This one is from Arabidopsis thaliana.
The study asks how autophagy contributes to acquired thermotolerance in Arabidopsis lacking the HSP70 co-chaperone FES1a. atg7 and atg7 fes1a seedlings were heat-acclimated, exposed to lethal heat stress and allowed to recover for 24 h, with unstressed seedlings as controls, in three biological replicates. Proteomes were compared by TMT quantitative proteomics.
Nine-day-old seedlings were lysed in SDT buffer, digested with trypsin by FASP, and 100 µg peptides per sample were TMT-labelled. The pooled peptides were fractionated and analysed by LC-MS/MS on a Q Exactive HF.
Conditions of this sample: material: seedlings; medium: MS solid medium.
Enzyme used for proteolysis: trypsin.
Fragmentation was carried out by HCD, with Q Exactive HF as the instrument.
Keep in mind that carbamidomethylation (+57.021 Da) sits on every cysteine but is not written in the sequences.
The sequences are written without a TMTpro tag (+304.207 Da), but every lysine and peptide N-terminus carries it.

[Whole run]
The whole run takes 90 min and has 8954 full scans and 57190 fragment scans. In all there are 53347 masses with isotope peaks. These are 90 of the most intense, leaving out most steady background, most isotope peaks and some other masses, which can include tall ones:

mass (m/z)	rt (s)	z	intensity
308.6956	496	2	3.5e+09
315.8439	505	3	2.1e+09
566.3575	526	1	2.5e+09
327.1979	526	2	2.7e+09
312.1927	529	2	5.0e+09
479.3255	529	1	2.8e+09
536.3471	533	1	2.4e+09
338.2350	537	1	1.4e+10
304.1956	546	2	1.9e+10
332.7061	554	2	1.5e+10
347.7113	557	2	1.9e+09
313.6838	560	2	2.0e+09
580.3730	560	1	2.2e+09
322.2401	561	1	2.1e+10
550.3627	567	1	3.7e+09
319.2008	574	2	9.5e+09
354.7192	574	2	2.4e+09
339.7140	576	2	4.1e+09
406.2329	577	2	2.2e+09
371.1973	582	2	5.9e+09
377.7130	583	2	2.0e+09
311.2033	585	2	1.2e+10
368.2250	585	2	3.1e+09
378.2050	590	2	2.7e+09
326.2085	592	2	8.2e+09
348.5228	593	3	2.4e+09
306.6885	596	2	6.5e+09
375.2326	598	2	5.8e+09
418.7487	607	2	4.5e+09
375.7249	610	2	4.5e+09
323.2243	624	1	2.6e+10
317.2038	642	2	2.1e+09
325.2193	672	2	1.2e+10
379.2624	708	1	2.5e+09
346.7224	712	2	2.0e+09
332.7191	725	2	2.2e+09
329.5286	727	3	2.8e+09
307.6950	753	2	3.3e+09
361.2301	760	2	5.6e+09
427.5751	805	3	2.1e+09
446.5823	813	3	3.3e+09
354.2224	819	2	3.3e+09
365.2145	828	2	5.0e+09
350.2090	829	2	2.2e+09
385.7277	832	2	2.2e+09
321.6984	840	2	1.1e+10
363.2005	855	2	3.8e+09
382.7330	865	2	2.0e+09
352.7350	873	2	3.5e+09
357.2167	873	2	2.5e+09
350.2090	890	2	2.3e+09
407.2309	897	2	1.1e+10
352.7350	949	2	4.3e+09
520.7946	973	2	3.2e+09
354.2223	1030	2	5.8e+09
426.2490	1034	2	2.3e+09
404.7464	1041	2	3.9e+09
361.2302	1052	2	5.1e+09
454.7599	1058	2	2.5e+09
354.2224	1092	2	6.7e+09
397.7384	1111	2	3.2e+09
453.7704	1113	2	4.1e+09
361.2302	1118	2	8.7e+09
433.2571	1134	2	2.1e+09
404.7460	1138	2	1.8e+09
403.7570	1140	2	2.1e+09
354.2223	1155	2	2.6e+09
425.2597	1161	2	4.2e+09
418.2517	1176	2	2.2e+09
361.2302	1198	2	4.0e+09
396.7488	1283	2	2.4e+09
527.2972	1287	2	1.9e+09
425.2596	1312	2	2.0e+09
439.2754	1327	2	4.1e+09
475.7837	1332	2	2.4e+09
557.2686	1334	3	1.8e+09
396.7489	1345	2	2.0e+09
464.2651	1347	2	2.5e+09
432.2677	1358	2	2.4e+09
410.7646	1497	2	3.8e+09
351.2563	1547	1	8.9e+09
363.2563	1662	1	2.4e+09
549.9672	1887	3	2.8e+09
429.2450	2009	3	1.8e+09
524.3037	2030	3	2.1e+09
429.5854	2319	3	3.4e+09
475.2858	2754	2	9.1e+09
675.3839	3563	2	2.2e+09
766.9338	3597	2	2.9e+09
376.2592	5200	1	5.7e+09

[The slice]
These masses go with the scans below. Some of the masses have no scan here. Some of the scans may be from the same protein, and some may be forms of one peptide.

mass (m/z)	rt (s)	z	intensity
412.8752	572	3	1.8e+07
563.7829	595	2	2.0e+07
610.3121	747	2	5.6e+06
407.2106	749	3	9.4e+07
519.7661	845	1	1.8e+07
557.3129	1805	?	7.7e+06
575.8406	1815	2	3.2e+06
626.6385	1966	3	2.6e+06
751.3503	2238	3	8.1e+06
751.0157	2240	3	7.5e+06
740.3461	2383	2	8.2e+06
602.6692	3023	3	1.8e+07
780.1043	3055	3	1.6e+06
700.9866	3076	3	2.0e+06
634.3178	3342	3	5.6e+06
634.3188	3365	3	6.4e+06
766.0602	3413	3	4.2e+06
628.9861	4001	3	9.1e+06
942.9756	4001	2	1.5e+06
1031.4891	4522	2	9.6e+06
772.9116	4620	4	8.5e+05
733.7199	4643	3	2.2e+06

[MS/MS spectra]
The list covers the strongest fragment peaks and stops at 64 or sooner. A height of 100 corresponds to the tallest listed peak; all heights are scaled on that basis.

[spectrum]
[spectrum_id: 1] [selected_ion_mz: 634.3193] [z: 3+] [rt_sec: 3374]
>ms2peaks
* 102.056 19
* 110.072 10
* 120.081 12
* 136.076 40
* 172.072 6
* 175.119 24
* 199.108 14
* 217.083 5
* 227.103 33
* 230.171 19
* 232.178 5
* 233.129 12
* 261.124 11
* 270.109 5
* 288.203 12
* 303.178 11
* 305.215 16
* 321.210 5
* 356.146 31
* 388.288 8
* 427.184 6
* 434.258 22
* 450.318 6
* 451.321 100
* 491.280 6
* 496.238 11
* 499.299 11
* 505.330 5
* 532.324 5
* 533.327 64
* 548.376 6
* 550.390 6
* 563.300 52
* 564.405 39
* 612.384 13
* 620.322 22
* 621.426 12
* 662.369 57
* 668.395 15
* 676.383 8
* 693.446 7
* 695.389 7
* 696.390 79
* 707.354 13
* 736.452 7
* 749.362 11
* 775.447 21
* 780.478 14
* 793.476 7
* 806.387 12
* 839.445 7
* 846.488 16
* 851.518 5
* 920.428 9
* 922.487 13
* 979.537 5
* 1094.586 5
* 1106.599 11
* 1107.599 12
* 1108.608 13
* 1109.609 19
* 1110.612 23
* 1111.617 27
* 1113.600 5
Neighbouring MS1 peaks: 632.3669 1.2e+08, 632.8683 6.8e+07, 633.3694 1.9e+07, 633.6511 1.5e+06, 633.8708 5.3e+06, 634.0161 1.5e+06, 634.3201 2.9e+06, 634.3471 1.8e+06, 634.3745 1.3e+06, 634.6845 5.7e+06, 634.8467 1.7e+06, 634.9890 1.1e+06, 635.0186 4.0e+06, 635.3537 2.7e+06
What each peak is:
  563.300 y(4)
  136.076 imm Y
  175.119 y(1)
  434.258 b(1)
  620.322 b(3)
  775.447 y(6)-CH4SO
  102.056 imm E
  846.488 y(7)-CH4SO
  305.215 whole tag
  612.384 y(5)-CH4SO
  806.387 b(5)
  303.178 y(2)
  499.299 y(4)-CH4SO
  749.362 b(4)
  920.428 b(6)
  676.383 y(5)
  839.445 y(6)
  491.280 b(2)
Proposed peptides:
1) EGEEGNAAYILM(+15.99)QR, confident, 99%
From: Glutathione synthetase, chloroplastic (GSH2, P46416)

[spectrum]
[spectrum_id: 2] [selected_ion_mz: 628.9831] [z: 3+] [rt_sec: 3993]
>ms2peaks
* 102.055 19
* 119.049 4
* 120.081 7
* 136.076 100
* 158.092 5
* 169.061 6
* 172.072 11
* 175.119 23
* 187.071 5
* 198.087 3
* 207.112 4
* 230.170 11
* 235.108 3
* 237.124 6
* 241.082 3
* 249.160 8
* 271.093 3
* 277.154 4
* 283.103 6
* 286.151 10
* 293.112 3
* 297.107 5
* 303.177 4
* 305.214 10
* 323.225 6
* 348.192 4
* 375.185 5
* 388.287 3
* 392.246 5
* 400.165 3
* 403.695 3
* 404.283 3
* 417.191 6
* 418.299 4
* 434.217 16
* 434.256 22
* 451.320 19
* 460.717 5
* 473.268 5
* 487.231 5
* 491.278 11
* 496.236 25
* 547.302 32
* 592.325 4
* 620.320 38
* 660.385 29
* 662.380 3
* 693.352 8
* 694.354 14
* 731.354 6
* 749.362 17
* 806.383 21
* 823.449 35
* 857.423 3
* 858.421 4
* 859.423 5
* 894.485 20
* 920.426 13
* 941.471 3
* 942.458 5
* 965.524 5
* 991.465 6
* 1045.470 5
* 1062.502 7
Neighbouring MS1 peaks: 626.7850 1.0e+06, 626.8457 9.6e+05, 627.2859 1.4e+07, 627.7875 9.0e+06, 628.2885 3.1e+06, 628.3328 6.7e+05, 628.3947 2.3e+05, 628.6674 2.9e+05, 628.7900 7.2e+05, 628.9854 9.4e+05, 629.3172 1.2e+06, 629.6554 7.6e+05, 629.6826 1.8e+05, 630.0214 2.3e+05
Against scan 1, this peptide measures about 16.01 Da lighter. Recurring here: scan 1's b(1), b(2), b(3), b(4), b(5), b(6), y(1) and y(2). Moved by the same mass: that scan's y(4) to 547.302, y(5) to 660.385, y(6) to 823.449.
What each peak is:
  136.076 imm Y
  620.320 b(3)
  823.449 y(6)
  547.302 y(4)
  660.385 y(5)
  175.119 y(1)
  434.256 b(1)
  806.383 b(5)
  894.485 y(7)
  102.055 imm E
  749.362 b(4)
  434.217 y(3)
  920.426 b(6)
  172.072 int(GN)
  491.278 b(2)
  286.151 y(2)-NH3
  305.214 whole tag
  249.160 int(YI-CO)
  1062.502 b(8)
  991.465 b(7)
  731.354 b(4)-H2O
  417.191 y(3)-NH3
  169.061 int(GE-H2O)
  187.071 int(GE)
  473.268 b(2)-H2O
  158.092 y(1)-NH3
  965.524 y(8)
  1045.470 b(8)-NH3
  303.177 y(2)
  277.154 int(YI)
  207.112 int(AY-CO)
  592.325 a(3)
  348.192 int(AYI)
  235.108 int(AY)
Proposed peptides:
1) EGEEGNAAYILMQR, fairly confident, 90%
From: Glutathione synthetase, chloroplastic (GSH2, P46416)

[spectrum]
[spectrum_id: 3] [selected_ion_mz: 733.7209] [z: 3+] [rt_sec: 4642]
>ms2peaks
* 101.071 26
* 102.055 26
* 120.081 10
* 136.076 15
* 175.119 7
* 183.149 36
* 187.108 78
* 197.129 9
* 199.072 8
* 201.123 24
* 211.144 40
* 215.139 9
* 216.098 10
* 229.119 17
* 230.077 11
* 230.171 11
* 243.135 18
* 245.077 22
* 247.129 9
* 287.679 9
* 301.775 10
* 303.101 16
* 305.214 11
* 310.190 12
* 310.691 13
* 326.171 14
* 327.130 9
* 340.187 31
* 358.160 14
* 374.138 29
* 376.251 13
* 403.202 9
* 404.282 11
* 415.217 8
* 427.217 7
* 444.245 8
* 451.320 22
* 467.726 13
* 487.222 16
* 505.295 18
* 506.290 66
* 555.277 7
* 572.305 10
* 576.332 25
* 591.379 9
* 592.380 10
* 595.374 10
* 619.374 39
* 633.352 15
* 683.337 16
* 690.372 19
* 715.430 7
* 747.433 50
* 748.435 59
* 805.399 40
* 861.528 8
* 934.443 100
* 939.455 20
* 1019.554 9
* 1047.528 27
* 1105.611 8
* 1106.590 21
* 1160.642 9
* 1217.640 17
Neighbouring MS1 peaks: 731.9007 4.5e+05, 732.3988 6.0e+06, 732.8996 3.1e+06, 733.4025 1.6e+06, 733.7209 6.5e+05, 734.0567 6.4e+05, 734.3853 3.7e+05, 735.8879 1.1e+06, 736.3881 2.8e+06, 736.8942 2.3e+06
What each peak is:
  934.443 b(7)
  187.108 y(2)
  805.399 b(6)
  340.187 int(PLE)
  1047.528 b(8)
  101.071 imm Q
  102.055 imm E
  576.332 b(3)
  690.372 b(5)
  505.295 b(2)
  1217.640 b(10)
  683.337 int(PLESQQ)
  633.352 b(4)
  358.160 int(DEL)
  376.251 b(1)
  305.214 whole tag
  230.077 int(GGD)
  427.217 int(PLES)
  555.277 int(PLESQ)
Proposed peptides:
1) AEAGGDELLGLPLESQQPA, confident, 99%
From: Small ribosomal subunit protein uS17c (RPS17, P16180)

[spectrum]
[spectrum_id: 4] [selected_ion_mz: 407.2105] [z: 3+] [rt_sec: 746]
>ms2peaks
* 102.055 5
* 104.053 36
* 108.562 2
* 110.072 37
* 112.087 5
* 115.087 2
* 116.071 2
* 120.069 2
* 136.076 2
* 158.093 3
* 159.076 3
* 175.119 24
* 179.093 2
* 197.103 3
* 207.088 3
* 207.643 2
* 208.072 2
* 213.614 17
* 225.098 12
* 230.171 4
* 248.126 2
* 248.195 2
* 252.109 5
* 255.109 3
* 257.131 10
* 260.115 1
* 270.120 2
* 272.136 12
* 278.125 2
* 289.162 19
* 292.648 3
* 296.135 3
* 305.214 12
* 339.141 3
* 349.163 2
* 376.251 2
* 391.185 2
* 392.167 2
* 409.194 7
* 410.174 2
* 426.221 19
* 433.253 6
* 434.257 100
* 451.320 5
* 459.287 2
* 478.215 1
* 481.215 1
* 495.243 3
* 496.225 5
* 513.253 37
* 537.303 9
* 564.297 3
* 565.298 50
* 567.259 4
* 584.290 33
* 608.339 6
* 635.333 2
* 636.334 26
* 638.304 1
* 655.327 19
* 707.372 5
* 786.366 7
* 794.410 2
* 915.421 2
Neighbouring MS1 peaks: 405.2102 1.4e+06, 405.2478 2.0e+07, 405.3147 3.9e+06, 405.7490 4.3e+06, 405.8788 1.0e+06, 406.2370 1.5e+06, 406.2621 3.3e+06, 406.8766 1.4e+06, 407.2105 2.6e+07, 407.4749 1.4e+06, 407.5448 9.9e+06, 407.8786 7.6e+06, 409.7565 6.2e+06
What each peak is:
  434.257 b(1)
  565.298 b(2)
  110.072 imm H
  513.253 y(4)
  104.053 imm M
  584.290 y(5)
  636.334 b(3)
  175.119 y(1)
  426.221 y(3)
  289.162 y(2)
  655.327 y(6)
  213.614 y(3)²⁺
  225.098 int(SH)
  305.214 whole tag
  272.136 y(2)-NH3
  257.131 y(4)²⁺
  537.303 a(2)
  786.366 y(7)
  409.194 y(3)-NH3
  608.339 a(3)
  496.225 y(4)-NH3
  252.109 int(HN)
  707.372 b(4)
  112.087 imm R-NH3
  102.055 imm E
  567.259 y(5)-NH3
  495.243 y(4)-H2O
  292.648 y(5)²⁺
  158.093 y(1)-NH3
  296.135 int(ASH)
  339.141 int(SHN)
  159.076 int(AS)
  207.088 int(SH-H2O)
  197.103 int(SH-CO)
  278.125 int(ASH-H2O)
  248.126 y(4)-H2O²⁺
  794.410 b(5)
  638.304 y(6)-NH3
Proposed peptides:
1) EMAASHNR, confident, 99%
From: Ubiquitin-conjugating enzyme E2 variant 1C (UEV1C, Q9SJ44)

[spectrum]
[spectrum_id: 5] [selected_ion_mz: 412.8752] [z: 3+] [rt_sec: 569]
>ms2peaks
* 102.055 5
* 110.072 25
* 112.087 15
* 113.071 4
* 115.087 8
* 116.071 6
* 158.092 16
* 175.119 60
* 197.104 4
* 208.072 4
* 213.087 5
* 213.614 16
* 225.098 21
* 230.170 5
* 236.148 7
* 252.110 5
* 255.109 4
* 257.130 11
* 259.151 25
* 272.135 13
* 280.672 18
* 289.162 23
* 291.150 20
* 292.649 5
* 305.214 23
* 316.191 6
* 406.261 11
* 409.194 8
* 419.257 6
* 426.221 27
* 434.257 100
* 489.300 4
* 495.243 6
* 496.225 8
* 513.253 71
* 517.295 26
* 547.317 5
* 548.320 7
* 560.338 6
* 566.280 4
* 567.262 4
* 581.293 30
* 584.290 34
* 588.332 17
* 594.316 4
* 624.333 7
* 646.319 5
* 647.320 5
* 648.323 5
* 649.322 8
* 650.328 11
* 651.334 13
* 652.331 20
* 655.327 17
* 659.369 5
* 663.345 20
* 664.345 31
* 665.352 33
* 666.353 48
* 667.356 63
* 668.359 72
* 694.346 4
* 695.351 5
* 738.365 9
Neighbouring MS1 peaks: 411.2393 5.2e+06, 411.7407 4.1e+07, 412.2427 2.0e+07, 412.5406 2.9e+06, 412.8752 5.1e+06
What each peak is:
  434.257 b(1)
  513.253 y(4)
  175.119 y(1)
  584.290 y(5)
  581.293 b(2)
  426.221 y(3)
  517.295 b(2)-CH4SO
  110.072 imm H
  305.214 whole tag
  289.162 y(2)
  225.098 int(SH)
  652.331 b(3)
  588.332 b(3)-CH4SO
  655.327 y(6)
  158.092 y(1)-NH3
  213.614 y(3)²⁺
  112.087 imm R-NH3
  272.135 y(2)-NH3
  406.261 a(1)
  257.130 y(4)²⁺
  738.365 y(7)-CH4SO
  409.194 y(3)-NH3
  496.225 y(4)-NH3
  624.333 a(3)
  495.243 y(4)-H2O
  252.110 int(HN)
  292.649 y(5)²⁺
  659.369 b(4)-CH4SO
  102.055 imm E
  197.104 int(SH-CO)
  566.280 y(5)-H2O
  567.262 y(5)-NH3
Proposed peptides:
1) EM(+15.99)AASHNR picked at isotope +1, confident, 99%
From: Ubiquitin-conjugating enzyme E2 variant 1C (UEV1C, Q9SJ44)

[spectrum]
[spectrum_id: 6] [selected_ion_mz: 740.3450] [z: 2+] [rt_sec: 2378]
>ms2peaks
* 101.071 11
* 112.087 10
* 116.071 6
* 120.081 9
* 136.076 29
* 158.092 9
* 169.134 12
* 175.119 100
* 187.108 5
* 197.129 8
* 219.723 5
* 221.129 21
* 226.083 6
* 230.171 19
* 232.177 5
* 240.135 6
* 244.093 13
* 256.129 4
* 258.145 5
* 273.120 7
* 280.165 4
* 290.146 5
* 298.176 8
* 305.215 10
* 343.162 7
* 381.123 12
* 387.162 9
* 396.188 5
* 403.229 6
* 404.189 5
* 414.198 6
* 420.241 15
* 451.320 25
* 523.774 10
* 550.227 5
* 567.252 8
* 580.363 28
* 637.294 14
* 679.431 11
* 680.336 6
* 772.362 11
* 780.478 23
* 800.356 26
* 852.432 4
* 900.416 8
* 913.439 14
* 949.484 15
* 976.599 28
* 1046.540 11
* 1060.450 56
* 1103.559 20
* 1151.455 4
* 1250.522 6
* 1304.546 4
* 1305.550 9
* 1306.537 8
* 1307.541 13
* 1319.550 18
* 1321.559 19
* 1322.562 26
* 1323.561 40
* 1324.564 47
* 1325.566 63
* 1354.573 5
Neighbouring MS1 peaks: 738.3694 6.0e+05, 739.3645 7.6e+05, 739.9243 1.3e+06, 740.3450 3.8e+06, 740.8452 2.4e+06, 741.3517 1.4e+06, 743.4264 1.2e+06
What each peak is:
  175.119 y(1)
  1060.450 y(8)
  136.076 imm Y
  800.356 b(4)
  420.241 b(1)
  637.294 b(3)
  913.439 b(5)
  381.123 int(CGY)
  772.362 a(4)
  112.087 imm R-NH3
  305.215 whole tag
  158.092 y(1)-NH3
  387.162 y(3)-NH3
  567.252 y(4)
  900.416 y(7)
  273.120 y(2)-NH3
  680.336 y(5)
  290.146 y(2)
  404.189 y(3)
  550.227 y(4)-NH3
Proposed peptides:
1) DCGYIYNDR, confident, 99%
From: Rubredoxin-like domain-containing protein (At5g51010, A0A178UGM8)

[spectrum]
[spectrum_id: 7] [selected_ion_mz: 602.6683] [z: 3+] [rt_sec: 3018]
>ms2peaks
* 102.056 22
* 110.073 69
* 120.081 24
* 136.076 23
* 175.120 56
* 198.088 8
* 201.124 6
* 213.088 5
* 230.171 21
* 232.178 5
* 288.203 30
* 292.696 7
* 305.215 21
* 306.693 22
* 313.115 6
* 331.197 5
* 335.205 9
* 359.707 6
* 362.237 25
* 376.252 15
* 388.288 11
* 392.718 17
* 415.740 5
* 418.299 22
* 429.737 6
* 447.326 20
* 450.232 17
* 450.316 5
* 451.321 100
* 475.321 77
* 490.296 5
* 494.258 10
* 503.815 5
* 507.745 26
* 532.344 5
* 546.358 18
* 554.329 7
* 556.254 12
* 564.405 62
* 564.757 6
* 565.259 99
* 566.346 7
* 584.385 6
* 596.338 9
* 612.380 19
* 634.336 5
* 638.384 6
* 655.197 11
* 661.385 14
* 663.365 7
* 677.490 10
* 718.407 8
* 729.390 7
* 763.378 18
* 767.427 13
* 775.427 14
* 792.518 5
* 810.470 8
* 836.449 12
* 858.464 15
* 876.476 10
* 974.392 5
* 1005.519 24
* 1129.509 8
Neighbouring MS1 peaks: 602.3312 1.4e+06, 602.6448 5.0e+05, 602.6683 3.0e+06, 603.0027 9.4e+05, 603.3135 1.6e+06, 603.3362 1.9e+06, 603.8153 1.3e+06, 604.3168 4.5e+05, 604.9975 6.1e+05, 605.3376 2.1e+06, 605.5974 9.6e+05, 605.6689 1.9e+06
What each peak is:
  451.321 y(1)
  565.259 b(8)²⁺
  475.321 b(2)
  110.073 imm H
  564.405 y(2)
  507.745 b(7)²⁺
  362.237 b(1)
  306.693 b(3)²⁺
  305.215 whole tag
  447.326 a(2)
  612.380 b(3)
  392.718 b(5)²⁺
  450.232 b(6)²⁺
  556.254 b(8)-H2O²⁺
  677.490 y(3)
  335.205 b(4)²⁺
  1129.509 b(8)
  584.385 a(3)
  792.518 y(4)
Proposed peptides:
1) GIHGDDDDILK, confident, 99%
From: Calcium-transporting ATPase 10, plasma membrane-type (ACA10, Q9SZR1)

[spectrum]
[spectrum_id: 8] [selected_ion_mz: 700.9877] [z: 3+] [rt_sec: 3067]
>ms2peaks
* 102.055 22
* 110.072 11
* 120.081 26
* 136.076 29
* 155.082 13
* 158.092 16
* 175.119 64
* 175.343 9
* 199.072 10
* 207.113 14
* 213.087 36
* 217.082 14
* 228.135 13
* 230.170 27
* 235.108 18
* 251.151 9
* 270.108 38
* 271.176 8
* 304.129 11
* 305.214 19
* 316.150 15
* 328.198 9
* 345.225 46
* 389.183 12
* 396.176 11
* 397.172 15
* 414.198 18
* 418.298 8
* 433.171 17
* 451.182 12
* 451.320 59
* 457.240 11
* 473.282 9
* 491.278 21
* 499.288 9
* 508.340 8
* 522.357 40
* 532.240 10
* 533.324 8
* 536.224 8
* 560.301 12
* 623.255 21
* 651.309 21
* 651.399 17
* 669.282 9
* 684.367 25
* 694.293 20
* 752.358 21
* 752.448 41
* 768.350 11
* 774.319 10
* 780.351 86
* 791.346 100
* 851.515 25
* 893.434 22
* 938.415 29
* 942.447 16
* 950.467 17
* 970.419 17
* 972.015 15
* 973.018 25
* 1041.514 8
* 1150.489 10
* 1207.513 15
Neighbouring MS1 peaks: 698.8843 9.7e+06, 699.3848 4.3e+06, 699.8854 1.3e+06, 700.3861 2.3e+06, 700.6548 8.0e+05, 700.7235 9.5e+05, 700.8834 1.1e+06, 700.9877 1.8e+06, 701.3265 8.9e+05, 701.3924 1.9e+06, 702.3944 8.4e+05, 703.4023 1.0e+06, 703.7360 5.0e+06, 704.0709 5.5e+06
What each peak is:
  791.346 y(7)
  780.351 b(4)
  175.119 y(1)
  270.108 int(GPD)
  938.415 y(8)
  120.081 imm F
  102.055 imm E
  893.434 b(5)
  651.309 b(3)
  752.358 a(4)
  623.255 y(5)
  491.278 b(2)
  694.293 y(6)
  305.214 whole tag
  158.092 y(1)-NH3
  1207.513 y(11)
  396.176 y(7)²⁺
  1150.489 y(10)
  774.319 y(7)-NH3
  536.224 y(4)
Proposed peptides:
1) GECEIGPDFPASSCNR picked at isotope +1, confident, 99%
From: Subtilisin-like protease SBT1.4 (SBT1.4, Q9LVJ1)

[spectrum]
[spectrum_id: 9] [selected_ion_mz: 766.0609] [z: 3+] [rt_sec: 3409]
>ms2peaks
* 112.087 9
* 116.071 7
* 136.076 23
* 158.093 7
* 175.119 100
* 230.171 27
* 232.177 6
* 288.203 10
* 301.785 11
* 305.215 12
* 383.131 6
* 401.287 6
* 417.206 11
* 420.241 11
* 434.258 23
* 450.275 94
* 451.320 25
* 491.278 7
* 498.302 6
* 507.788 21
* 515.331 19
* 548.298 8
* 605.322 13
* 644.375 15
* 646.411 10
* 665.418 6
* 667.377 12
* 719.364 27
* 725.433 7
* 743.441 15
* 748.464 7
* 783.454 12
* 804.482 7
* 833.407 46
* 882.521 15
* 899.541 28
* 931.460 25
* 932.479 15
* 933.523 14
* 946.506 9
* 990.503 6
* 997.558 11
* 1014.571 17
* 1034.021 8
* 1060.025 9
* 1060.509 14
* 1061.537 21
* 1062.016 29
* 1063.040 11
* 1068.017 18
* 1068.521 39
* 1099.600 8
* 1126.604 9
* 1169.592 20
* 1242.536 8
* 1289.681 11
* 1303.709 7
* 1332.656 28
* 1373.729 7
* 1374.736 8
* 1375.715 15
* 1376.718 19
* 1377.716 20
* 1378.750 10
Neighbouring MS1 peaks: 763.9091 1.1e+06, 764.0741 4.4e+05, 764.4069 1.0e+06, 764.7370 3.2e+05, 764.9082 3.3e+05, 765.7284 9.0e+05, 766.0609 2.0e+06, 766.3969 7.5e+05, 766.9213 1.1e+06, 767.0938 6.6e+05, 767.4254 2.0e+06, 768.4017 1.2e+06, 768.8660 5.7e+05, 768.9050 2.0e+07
What each peak is:
  175.119 y(1)
  450.275 y(7)²⁺
  833.407 b(6)
  899.541 y(7)
  1332.656 y(11)-NH3
  719.364 b(5)
  931.460 y(17)²⁺
  434.258 b(1)
  136.076 imm Y
  507.788 y(8)²⁺
  1169.592 y(10)-NH3
  515.331 y(4)
  1014.571 y(8)
  882.521 y(7)-NH3
  644.375 y(5)
  605.322 b(4)
  783.454 y(6)-NH3
  305.215 whole tag
  288.203 y(2)
  112.087 imm R-NH3
  548.298 b(3)
  158.093 y(1)-NH3
  491.278 b(2)
  401.287 y(3)
  498.302 y(4)-NH3
Proposed peptides:
1) EGGGNNIYGDDVRENLLR picked at isotope +1, confident, 99%
From: Glutathione synthetase, chloroplastic (GSH2, P46416)

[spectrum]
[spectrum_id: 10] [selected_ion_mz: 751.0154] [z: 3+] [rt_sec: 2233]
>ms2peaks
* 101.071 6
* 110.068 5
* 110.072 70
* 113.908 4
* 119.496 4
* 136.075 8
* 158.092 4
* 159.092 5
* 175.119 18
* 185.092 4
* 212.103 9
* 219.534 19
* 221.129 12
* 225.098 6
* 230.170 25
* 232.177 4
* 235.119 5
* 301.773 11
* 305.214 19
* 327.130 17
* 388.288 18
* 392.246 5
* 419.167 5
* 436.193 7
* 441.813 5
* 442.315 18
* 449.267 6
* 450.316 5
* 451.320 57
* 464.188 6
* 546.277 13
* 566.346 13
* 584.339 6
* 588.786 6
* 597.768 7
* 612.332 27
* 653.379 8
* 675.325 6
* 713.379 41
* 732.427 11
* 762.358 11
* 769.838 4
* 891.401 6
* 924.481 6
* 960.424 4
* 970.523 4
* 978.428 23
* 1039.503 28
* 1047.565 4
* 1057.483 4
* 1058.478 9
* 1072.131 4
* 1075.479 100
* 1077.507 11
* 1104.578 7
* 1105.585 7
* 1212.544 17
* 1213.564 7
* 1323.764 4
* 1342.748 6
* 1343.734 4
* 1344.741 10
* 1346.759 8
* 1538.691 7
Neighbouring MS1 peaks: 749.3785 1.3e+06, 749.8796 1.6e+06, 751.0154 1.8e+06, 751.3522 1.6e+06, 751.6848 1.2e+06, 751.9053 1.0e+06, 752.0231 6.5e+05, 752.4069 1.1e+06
What each peak is:
  1075.479 y(9)
  110.072 imm H
  713.379 b(4)
  1039.503 b(7)
  612.332 b(3)
  978.428 y(8)
  305.214 whole tag
  175.119 y(1)
  1212.544 y(10)
  327.130 int(PND)
  546.277 y(4)
  762.358 y(6)
  212.103 int(PN)
  136.075 imm Y
  1538.691 y(13)
  597.768 y(10)-H2O²⁺
  449.267 b(2)
  891.401 y(7)
  924.481 b(6)
  588.786 b(8)²⁺
  584.339 a(3)
  464.188 int(PNDH)
  675.325 y(5)
  159.092 imm W
  392.246 b(1)
  235.119 int(HP)
  1057.483 y(9)-H2O
  185.092 int(PS)
  960.424 y(8)-H2O
  769.838 y(13)²⁺
  158.092 y(1)-NH3
Proposed peptides:
1) SGYTPNDHPSESEWNAR, confident, 99%
From: Glutathione synthetase, chloroplastic (GSH2, P46416)

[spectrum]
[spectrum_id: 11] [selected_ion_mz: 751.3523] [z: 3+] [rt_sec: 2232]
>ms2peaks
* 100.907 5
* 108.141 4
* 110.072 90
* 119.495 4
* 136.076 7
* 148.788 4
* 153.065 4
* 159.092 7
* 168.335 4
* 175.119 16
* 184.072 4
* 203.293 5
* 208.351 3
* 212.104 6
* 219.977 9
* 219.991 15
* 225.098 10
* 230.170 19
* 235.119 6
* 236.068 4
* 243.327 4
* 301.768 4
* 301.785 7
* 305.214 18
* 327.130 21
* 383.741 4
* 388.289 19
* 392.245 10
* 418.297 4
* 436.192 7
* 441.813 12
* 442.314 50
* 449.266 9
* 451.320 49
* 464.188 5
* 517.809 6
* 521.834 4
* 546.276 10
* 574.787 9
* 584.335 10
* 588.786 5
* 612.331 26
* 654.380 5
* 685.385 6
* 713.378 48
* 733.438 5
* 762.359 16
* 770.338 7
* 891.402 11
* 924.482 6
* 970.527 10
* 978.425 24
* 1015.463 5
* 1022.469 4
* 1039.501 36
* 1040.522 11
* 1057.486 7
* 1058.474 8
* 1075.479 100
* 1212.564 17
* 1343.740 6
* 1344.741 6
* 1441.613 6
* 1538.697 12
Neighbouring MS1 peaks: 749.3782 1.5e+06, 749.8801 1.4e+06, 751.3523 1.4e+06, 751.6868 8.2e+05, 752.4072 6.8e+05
What each peak is:
  1075.479 y(9)
  110.072 imm H
  713.378 b(4)
  1039.501 b(7)
  612.331 b(3)
  978.425 y(8)
  327.130 int(PND)
  305.214 whole tag
  175.119 y(1)
  762.359 y(6)
  891.402 y(7)
  392.245 b(1)
  584.335 a(3)
  546.276 y(4)
  449.266 b(2)
  1057.486 y(9)-H2O
  136.076 imm Y
  159.092 imm W
  212.104 int(PN)
  685.385 a(4)
  924.482 b(6)
  235.119 int(HP)
  1441.613 y(12)
  588.786 b(8)²⁺
  464.188 int(PNDH)
  1022.469 b(7)-NH3
Proposed peptides:
1) SGYTPNDHPSESEWNAR picked at isotope +1, confident, 99%
From: Glutathione synthetase, chloroplastic (GSH2, P46416)

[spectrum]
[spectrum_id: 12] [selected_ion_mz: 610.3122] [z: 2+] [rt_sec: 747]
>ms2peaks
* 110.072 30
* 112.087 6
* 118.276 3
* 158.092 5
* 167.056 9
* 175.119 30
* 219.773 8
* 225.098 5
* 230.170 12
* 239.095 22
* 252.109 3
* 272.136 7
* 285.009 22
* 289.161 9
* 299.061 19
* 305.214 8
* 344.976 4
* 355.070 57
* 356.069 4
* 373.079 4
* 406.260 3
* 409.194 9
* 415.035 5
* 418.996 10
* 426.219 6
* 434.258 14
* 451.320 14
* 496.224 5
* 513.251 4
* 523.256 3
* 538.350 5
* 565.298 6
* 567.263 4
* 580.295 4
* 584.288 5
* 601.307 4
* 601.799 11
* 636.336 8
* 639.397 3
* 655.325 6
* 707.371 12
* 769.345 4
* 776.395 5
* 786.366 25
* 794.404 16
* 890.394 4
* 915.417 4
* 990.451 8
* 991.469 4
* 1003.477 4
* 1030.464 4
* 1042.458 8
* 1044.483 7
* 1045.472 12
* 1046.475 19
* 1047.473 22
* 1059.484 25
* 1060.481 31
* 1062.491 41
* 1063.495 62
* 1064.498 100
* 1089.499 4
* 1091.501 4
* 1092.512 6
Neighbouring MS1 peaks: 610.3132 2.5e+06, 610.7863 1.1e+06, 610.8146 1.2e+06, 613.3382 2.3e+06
The same neutral mass as scan 4, at another charge and at about the same time. The peaks in common include scan 4's b(5), y(1), y(2), y(3), y(4), y(5), y(6) and y(7).
What each peak is:
  175.119 y(1)
  110.072 imm H
  786.366 y(7)
  794.404 b(5)
  434.258 b(1)
  707.371 b(4)
  601.799 p-NH3²⁺
  409.194 y(3)-NH3
  289.161 y(2)
  305.214 whole tag
  636.336 b(3)
  272.136 y(2)-NH3
  565.298 b(2)
  655.325 y(6)
  112.087 imm R-NH3
  426.219 y(3)
  158.092 y(1)-NH3
  496.224 y(4)-NH3
  776.395 b(5)-H2O
  584.288 y(5)
  769.345 y(7)-NH3
  513.251 y(4)
  601.307 p-H2O²⁺
  567.263 y(5)-NH3
  406.260 a(1)
  523.256 b(7)²⁺
Proposed peptides:
1) EMAASHNR, confident, 99%
From: Ubiquitin-conjugating enzyme E2 variant 1C (UEV1C, Q9SJ44)

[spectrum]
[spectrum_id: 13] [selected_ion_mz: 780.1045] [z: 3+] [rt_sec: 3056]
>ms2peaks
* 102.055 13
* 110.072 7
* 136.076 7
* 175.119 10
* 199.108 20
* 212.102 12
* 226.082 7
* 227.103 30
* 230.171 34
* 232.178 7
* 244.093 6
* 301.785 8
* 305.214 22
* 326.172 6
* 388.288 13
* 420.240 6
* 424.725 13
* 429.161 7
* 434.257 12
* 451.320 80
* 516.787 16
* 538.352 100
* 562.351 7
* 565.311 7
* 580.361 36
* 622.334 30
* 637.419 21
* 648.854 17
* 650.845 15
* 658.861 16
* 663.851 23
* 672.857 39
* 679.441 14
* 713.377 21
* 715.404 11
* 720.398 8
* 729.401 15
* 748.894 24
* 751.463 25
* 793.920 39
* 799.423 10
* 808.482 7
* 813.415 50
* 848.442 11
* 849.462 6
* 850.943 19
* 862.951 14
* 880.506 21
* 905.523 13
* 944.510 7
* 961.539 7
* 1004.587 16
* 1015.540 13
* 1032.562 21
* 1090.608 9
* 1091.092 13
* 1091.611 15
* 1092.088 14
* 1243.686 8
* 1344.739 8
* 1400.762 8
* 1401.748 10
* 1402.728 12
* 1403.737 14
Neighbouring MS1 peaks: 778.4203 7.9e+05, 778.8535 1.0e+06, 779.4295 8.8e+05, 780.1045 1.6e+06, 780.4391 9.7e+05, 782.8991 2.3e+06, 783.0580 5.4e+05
What each peak is:
  538.352 y(2)
  451.320 y(1)
  793.920 b(11)²⁺
  672.857 b(9)²⁺
  622.334 b(8)²⁺
  751.463 y(4)
  663.851 b(9)-H2O²⁺
  305.214 whole tag
  1032.562 b(6)
  637.419 y(3)
  880.506 y(5)
  850.943 b(12)²⁺
  516.787 b(6)²⁺
  729.401 b(10)²⁺
  102.055 imm E
  424.725 b(4)²⁺
  1015.540 b(6)-NH3
  212.102 int(PN)
  434.257 b(1)
  848.442 b(4)
  720.398 b(10)-H2O²⁺
  226.082 int(EN-H2O)
  565.311 b(7)²⁺
  244.093 int(EN)
Proposed peptides:
1) EREEIAPNTLENVSK picked at isotope +1, confident, 99%
From: ARM repeat superfamily protein (At2g26780, F4IVJ8)

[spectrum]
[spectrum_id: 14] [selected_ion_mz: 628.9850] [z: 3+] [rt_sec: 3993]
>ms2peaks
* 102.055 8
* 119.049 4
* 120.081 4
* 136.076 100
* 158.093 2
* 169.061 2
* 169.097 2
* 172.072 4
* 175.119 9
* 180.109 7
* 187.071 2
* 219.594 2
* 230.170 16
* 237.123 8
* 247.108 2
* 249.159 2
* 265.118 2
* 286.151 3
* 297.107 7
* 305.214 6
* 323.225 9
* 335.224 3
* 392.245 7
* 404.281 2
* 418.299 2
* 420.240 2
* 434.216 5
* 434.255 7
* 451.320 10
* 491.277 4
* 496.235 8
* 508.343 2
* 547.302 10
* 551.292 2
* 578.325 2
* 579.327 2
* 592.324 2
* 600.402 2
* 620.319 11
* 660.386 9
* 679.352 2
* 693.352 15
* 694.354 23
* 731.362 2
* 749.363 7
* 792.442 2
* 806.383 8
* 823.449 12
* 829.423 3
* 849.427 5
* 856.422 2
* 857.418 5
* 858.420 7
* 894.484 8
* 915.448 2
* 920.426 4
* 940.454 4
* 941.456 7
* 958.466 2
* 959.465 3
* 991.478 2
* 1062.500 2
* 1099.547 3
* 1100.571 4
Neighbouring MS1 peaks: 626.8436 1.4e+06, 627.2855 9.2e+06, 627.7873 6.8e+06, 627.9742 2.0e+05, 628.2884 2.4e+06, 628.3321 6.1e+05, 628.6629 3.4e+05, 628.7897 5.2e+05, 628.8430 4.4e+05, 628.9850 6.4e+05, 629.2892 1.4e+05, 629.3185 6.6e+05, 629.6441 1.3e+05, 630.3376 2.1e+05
Same precursor as scan 2 and at about the same time. Shared peaks include that scan's b(6), b(8), y(1), y(3), y(4), y(5), y(6) and y(7).
What each peak is:
  136.076 imm Y
  823.449 y(6)
  620.319 b(3)
  547.302 y(4)
  175.119 y(1)
  660.386 y(5)
  894.484 y(7)
  806.383 b(5)
  102.055 imm E
  434.255 b(1)
  749.363 b(4)
  305.214 whole tag
  434.216 y(3)
  920.426 b(6)
  172.072 int(GN)
  491.277 b(2)
  286.151 y(2)-NH3
  187.071 int(GE)
  158.093 y(1)-NH3
  1062.500 b(8)
  592.324 a(3)
  169.061 int(GE-H2O)
Proposed peptides:
1) EGEEGNAAYILMQR, confident, 99%
From: Glutathione synthetase, chloroplastic (GSH2, P46416)

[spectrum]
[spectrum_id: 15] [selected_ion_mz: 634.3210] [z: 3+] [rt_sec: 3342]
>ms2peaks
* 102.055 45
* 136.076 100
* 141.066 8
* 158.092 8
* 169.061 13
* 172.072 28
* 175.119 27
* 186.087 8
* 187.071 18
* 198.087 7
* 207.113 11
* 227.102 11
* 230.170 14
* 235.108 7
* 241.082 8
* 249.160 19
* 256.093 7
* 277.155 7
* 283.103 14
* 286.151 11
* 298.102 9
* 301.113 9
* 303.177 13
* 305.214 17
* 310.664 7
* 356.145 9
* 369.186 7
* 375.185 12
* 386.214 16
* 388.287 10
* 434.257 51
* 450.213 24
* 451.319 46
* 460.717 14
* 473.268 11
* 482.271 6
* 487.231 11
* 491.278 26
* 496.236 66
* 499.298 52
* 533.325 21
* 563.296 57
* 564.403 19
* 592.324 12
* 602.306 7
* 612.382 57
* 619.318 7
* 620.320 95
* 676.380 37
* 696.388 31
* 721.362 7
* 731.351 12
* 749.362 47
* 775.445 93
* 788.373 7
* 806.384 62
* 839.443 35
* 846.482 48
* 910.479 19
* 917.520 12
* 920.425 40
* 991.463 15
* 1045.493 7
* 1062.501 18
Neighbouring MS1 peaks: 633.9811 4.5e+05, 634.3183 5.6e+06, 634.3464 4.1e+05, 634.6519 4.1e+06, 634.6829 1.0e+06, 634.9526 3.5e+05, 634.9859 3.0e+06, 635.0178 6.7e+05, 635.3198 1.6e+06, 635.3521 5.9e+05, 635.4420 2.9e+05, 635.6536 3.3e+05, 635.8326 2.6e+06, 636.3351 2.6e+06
Same precursor as scan 1. The peaks in common include scan 1's b(4), b(5), b(6), y(1), y(2), y(4), y(5) and y(6).
What each peak is:
  136.076 imm Y
  620.320 b(3)
  775.445 y(6)-CH4SO
  806.384 b(5)
  563.296 y(4)
  612.382 y(5)-CH4SO
  499.298 y(4)-CH4SO
  434.257 b(1)
  846.482 y(7)-CH4SO
  749.362 b(4)
  102.055 imm E
  920.425 b(6)
  676.380 y(5)
  839.443 y(6)
  172.072 int(GN)
  175.119 y(1)
  491.278 b(2)
  450.213 y(3)
  910.479 y(7)
  249.160 int(YI-CO)
  1062.501 b(8)
  187.071 int(GE)
  305.214 whole tag
  386.214 y(3)-CH4SO
  991.463 b(7)
  283.103 int(EGN-H2O)
  303.177 y(2)
  169.061 int(GE-H2O)
  592.324 a(3)
  917.520 y(8)-CH4SO
  731.351 b(4)-H2O
  207.113 int(AY-CO)
  286.151 y(2)-NH3
  473.268 b(2)-H2O
  301.113 int(EGN)
  158.092 y(1)-NH3
  186.087 int(NA)
  602.306 b(3)-H2O
  235.108 int(AY)
  277.155 int(YI)
  788.373 b(5)-H2O
Proposed peptides:
1) EGEEGNAAYILM(+15.99)QR, confident, 99%
From: Glutathione synthetase, chloroplastic (GSH2, P46416)

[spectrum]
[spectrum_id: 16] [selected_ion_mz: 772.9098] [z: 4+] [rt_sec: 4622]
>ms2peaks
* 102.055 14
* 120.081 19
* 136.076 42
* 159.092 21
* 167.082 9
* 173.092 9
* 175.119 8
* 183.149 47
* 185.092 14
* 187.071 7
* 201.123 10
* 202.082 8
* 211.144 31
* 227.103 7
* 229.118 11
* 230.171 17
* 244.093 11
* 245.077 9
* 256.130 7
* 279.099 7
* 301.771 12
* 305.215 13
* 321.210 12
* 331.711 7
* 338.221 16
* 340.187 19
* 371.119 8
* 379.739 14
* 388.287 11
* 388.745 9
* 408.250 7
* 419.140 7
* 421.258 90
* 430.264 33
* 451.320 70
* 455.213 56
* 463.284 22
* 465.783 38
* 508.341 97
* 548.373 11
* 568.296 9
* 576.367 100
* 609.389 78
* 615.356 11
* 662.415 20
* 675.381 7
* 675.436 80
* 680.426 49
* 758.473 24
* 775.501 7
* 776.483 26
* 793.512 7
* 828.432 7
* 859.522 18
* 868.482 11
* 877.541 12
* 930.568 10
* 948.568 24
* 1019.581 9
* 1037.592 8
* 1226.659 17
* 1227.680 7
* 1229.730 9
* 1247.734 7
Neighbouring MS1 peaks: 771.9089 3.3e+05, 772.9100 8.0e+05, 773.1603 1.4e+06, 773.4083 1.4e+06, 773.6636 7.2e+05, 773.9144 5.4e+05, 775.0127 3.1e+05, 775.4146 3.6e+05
What each peak is:
  576.367 b(3)
  508.341 y(2)
  675.436 b(4)
  609.389 y(3)
  451.320 y(1)
  455.213 int(PIED)
  680.426 y(4)
  183.149 int(PI-CO)
  136.076 imm Y
  211.144 int(PI)
  776.483 b(5)
  948.568 b(7)
  758.473 b(5)-H2O
  463.284 b(2)
  662.415 y(4)-H2O
  340.187 int(EPI)
  859.522 b(6)-H2O
  1226.659 b(9)
  102.055 imm E
  305.215 whole tag
  229.118 int(VE)
  615.356 y(9)-H2O²⁺
  548.373 a(3)
  244.093 int(EN)
  201.123 int(VT)
  245.077 int(ED)
  568.296 int(PIEDL)
  388.745 y(5)-NH3²⁺
  173.092 int(TA)
  202.082 int(NS)
  227.103 int(EP)
  279.099 int(YD)
  331.711 y(4)-H2O²⁺
  187.071 int(GE)
  775.501 y(5)-H2O
  793.512 y(5)
Proposed peptides:
1) SALVTTAYDVENSGEPIEDLATGK, confident, 99%
From: Subtilisin-like protease SBT1.4 (SBT1.4, Q9LVJ1)

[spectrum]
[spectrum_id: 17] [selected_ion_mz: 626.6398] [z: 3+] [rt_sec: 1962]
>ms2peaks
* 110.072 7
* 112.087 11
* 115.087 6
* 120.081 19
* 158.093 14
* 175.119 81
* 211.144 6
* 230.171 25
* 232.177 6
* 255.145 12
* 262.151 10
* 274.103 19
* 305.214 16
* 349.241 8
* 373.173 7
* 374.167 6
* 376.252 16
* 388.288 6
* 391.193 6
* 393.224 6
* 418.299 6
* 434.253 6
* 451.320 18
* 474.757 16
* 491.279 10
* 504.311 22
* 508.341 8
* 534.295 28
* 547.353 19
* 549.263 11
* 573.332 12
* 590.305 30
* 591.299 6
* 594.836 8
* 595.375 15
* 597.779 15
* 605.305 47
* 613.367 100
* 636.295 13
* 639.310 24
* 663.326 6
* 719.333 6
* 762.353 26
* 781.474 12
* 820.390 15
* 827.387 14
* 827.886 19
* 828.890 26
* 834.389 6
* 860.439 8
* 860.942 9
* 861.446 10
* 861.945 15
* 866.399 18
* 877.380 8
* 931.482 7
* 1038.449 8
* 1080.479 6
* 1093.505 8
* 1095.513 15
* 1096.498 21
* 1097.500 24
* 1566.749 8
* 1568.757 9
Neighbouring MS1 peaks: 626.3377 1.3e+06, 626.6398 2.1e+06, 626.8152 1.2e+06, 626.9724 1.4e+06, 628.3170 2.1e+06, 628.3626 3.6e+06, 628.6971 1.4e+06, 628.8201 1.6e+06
What each peak is:
  175.119 y(1)
  605.305 p-CH4SO³⁺
  120.081 imm F
  866.399 y(8)-CH4SO
  305.214 whole tag
  474.757 b(6)²⁺
  158.093 y(1)-NH3
  636.295 y(6)
  112.087 imm R-NH3
  549.263 y(5)
  1038.449 y(10)-CH4SO
  931.482 b(6)-NH3
  391.193 y(3)
  418.299 b(1)
  719.333 y(7)-CH4SO
  374.167 y(3)-NH3
Proposed peptides:
1) ISDRGDFM(+15.99)SGTTDR, fairly confident, 90%
From: Protein BTR1 (BTR1, Q9LZ82)

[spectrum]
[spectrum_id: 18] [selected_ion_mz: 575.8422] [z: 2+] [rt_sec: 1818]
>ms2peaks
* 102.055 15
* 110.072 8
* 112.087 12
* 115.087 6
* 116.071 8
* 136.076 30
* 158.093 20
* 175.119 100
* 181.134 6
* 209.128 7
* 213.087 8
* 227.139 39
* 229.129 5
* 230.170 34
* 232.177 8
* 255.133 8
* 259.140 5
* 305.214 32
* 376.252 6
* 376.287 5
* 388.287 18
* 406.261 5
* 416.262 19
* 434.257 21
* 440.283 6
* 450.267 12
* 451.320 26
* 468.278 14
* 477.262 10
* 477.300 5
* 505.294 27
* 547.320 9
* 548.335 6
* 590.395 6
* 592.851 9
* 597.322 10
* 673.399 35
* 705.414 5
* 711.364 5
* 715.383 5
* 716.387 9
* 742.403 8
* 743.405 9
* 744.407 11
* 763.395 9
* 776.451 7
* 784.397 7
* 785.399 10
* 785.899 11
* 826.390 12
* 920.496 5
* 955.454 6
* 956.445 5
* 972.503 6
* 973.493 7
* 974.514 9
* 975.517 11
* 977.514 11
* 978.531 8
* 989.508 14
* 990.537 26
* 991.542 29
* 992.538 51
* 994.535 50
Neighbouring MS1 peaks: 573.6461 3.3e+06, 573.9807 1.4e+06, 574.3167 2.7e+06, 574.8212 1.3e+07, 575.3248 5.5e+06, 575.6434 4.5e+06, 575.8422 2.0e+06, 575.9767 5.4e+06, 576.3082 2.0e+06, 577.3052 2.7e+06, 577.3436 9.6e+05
What each peak is:
  175.119 y(1)
  305.214 whole tag
  158.093 y(1)-NH3
  102.055 imm E
  112.087 imm R-NH3
  547.320 y(5)
  776.451 b(5)
  376.252 b(1)
  259.140 y(2)-NH3
  705.414 b(4)
Proposed peptides:
1) AVETAVTR, confident, 98%
From: Alcohol dehydrogenase-like protein (At3g26760, Q9LW35)

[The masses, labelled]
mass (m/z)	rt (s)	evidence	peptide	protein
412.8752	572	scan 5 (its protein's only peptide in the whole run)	EM(+15.99)AASHNR picked at isotope +1	UEV1C (rests on one peptide)
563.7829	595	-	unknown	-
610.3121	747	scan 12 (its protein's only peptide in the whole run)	EMAASHNR	UEV1C (rests on one peptide)
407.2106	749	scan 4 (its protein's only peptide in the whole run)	EMAASHNR	UEV1C (rests on one peptide)
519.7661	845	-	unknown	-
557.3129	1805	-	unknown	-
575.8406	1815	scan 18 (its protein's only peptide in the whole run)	AVETAVTR	Alcohol dehydrogenase-like protein (Q9LW35) (rests on one peptide)
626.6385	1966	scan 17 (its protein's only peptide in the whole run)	ISDRGDFM(+15.99)SGTTDR	BTR1 (rests on one peptide)
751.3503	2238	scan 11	SGYTPNDHPSESEWNAR picked at isotope +1	GSH2
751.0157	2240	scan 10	SGYTPNDHPSESEWNAR	GSH2
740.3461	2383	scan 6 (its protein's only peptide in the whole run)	DCGYIYNDR	Rubredoxin-like domain-containing protein (A0A178UGM8) (rests on one peptide)
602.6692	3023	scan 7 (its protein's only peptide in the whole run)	GIHGDDDDILK	ACA10 (rests on one peptide)
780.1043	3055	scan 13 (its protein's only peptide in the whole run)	EREEIAPNTLENVSK picked at isotope +1	ARM repeat superfamily protein (F4IVJ8) (rests on one peptide)
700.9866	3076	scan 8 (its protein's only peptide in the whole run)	GECEIGPDFPASSCNR picked at isotope +1	SBT1.4 (rests on one peptide)
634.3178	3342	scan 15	EGEEGNAAYILM(+15.99)QR	GSH2
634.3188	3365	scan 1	EGEEGNAAYILM(+15.99)QR	GSH2
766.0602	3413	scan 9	EGGGNNIYGDDVRENLLR picked at isotope +1	GSH2
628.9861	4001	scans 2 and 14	EGEEGNAAYILMQR	GSH2
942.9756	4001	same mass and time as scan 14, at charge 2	EGEEGNAAYILMQR	GSH2
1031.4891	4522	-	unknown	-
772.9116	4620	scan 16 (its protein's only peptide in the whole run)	SALVTTAYDVENSGEPIEDLATGK	SBT1.4 (rests on one peptide)
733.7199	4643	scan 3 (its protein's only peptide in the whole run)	AEAGGDELLGLPLESQQPA	RPS17 (rests on one peptide)

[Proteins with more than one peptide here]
- Scans 1, 2, 9, 10, 11, 14 and 15: 3 peptides of Glutathione synthetase, chloroplastic (GSH2, P46416). These scans cover residues 336-352, 432-449 and 453-466 of its 539 residues.
- Scans 8 and 16: 2 peptides of Subtilisin-like protease SBT1.4 (SBT1.4, Q9LVJ1). These scans cover residues 166-181 and 573-596 of its 777 residues.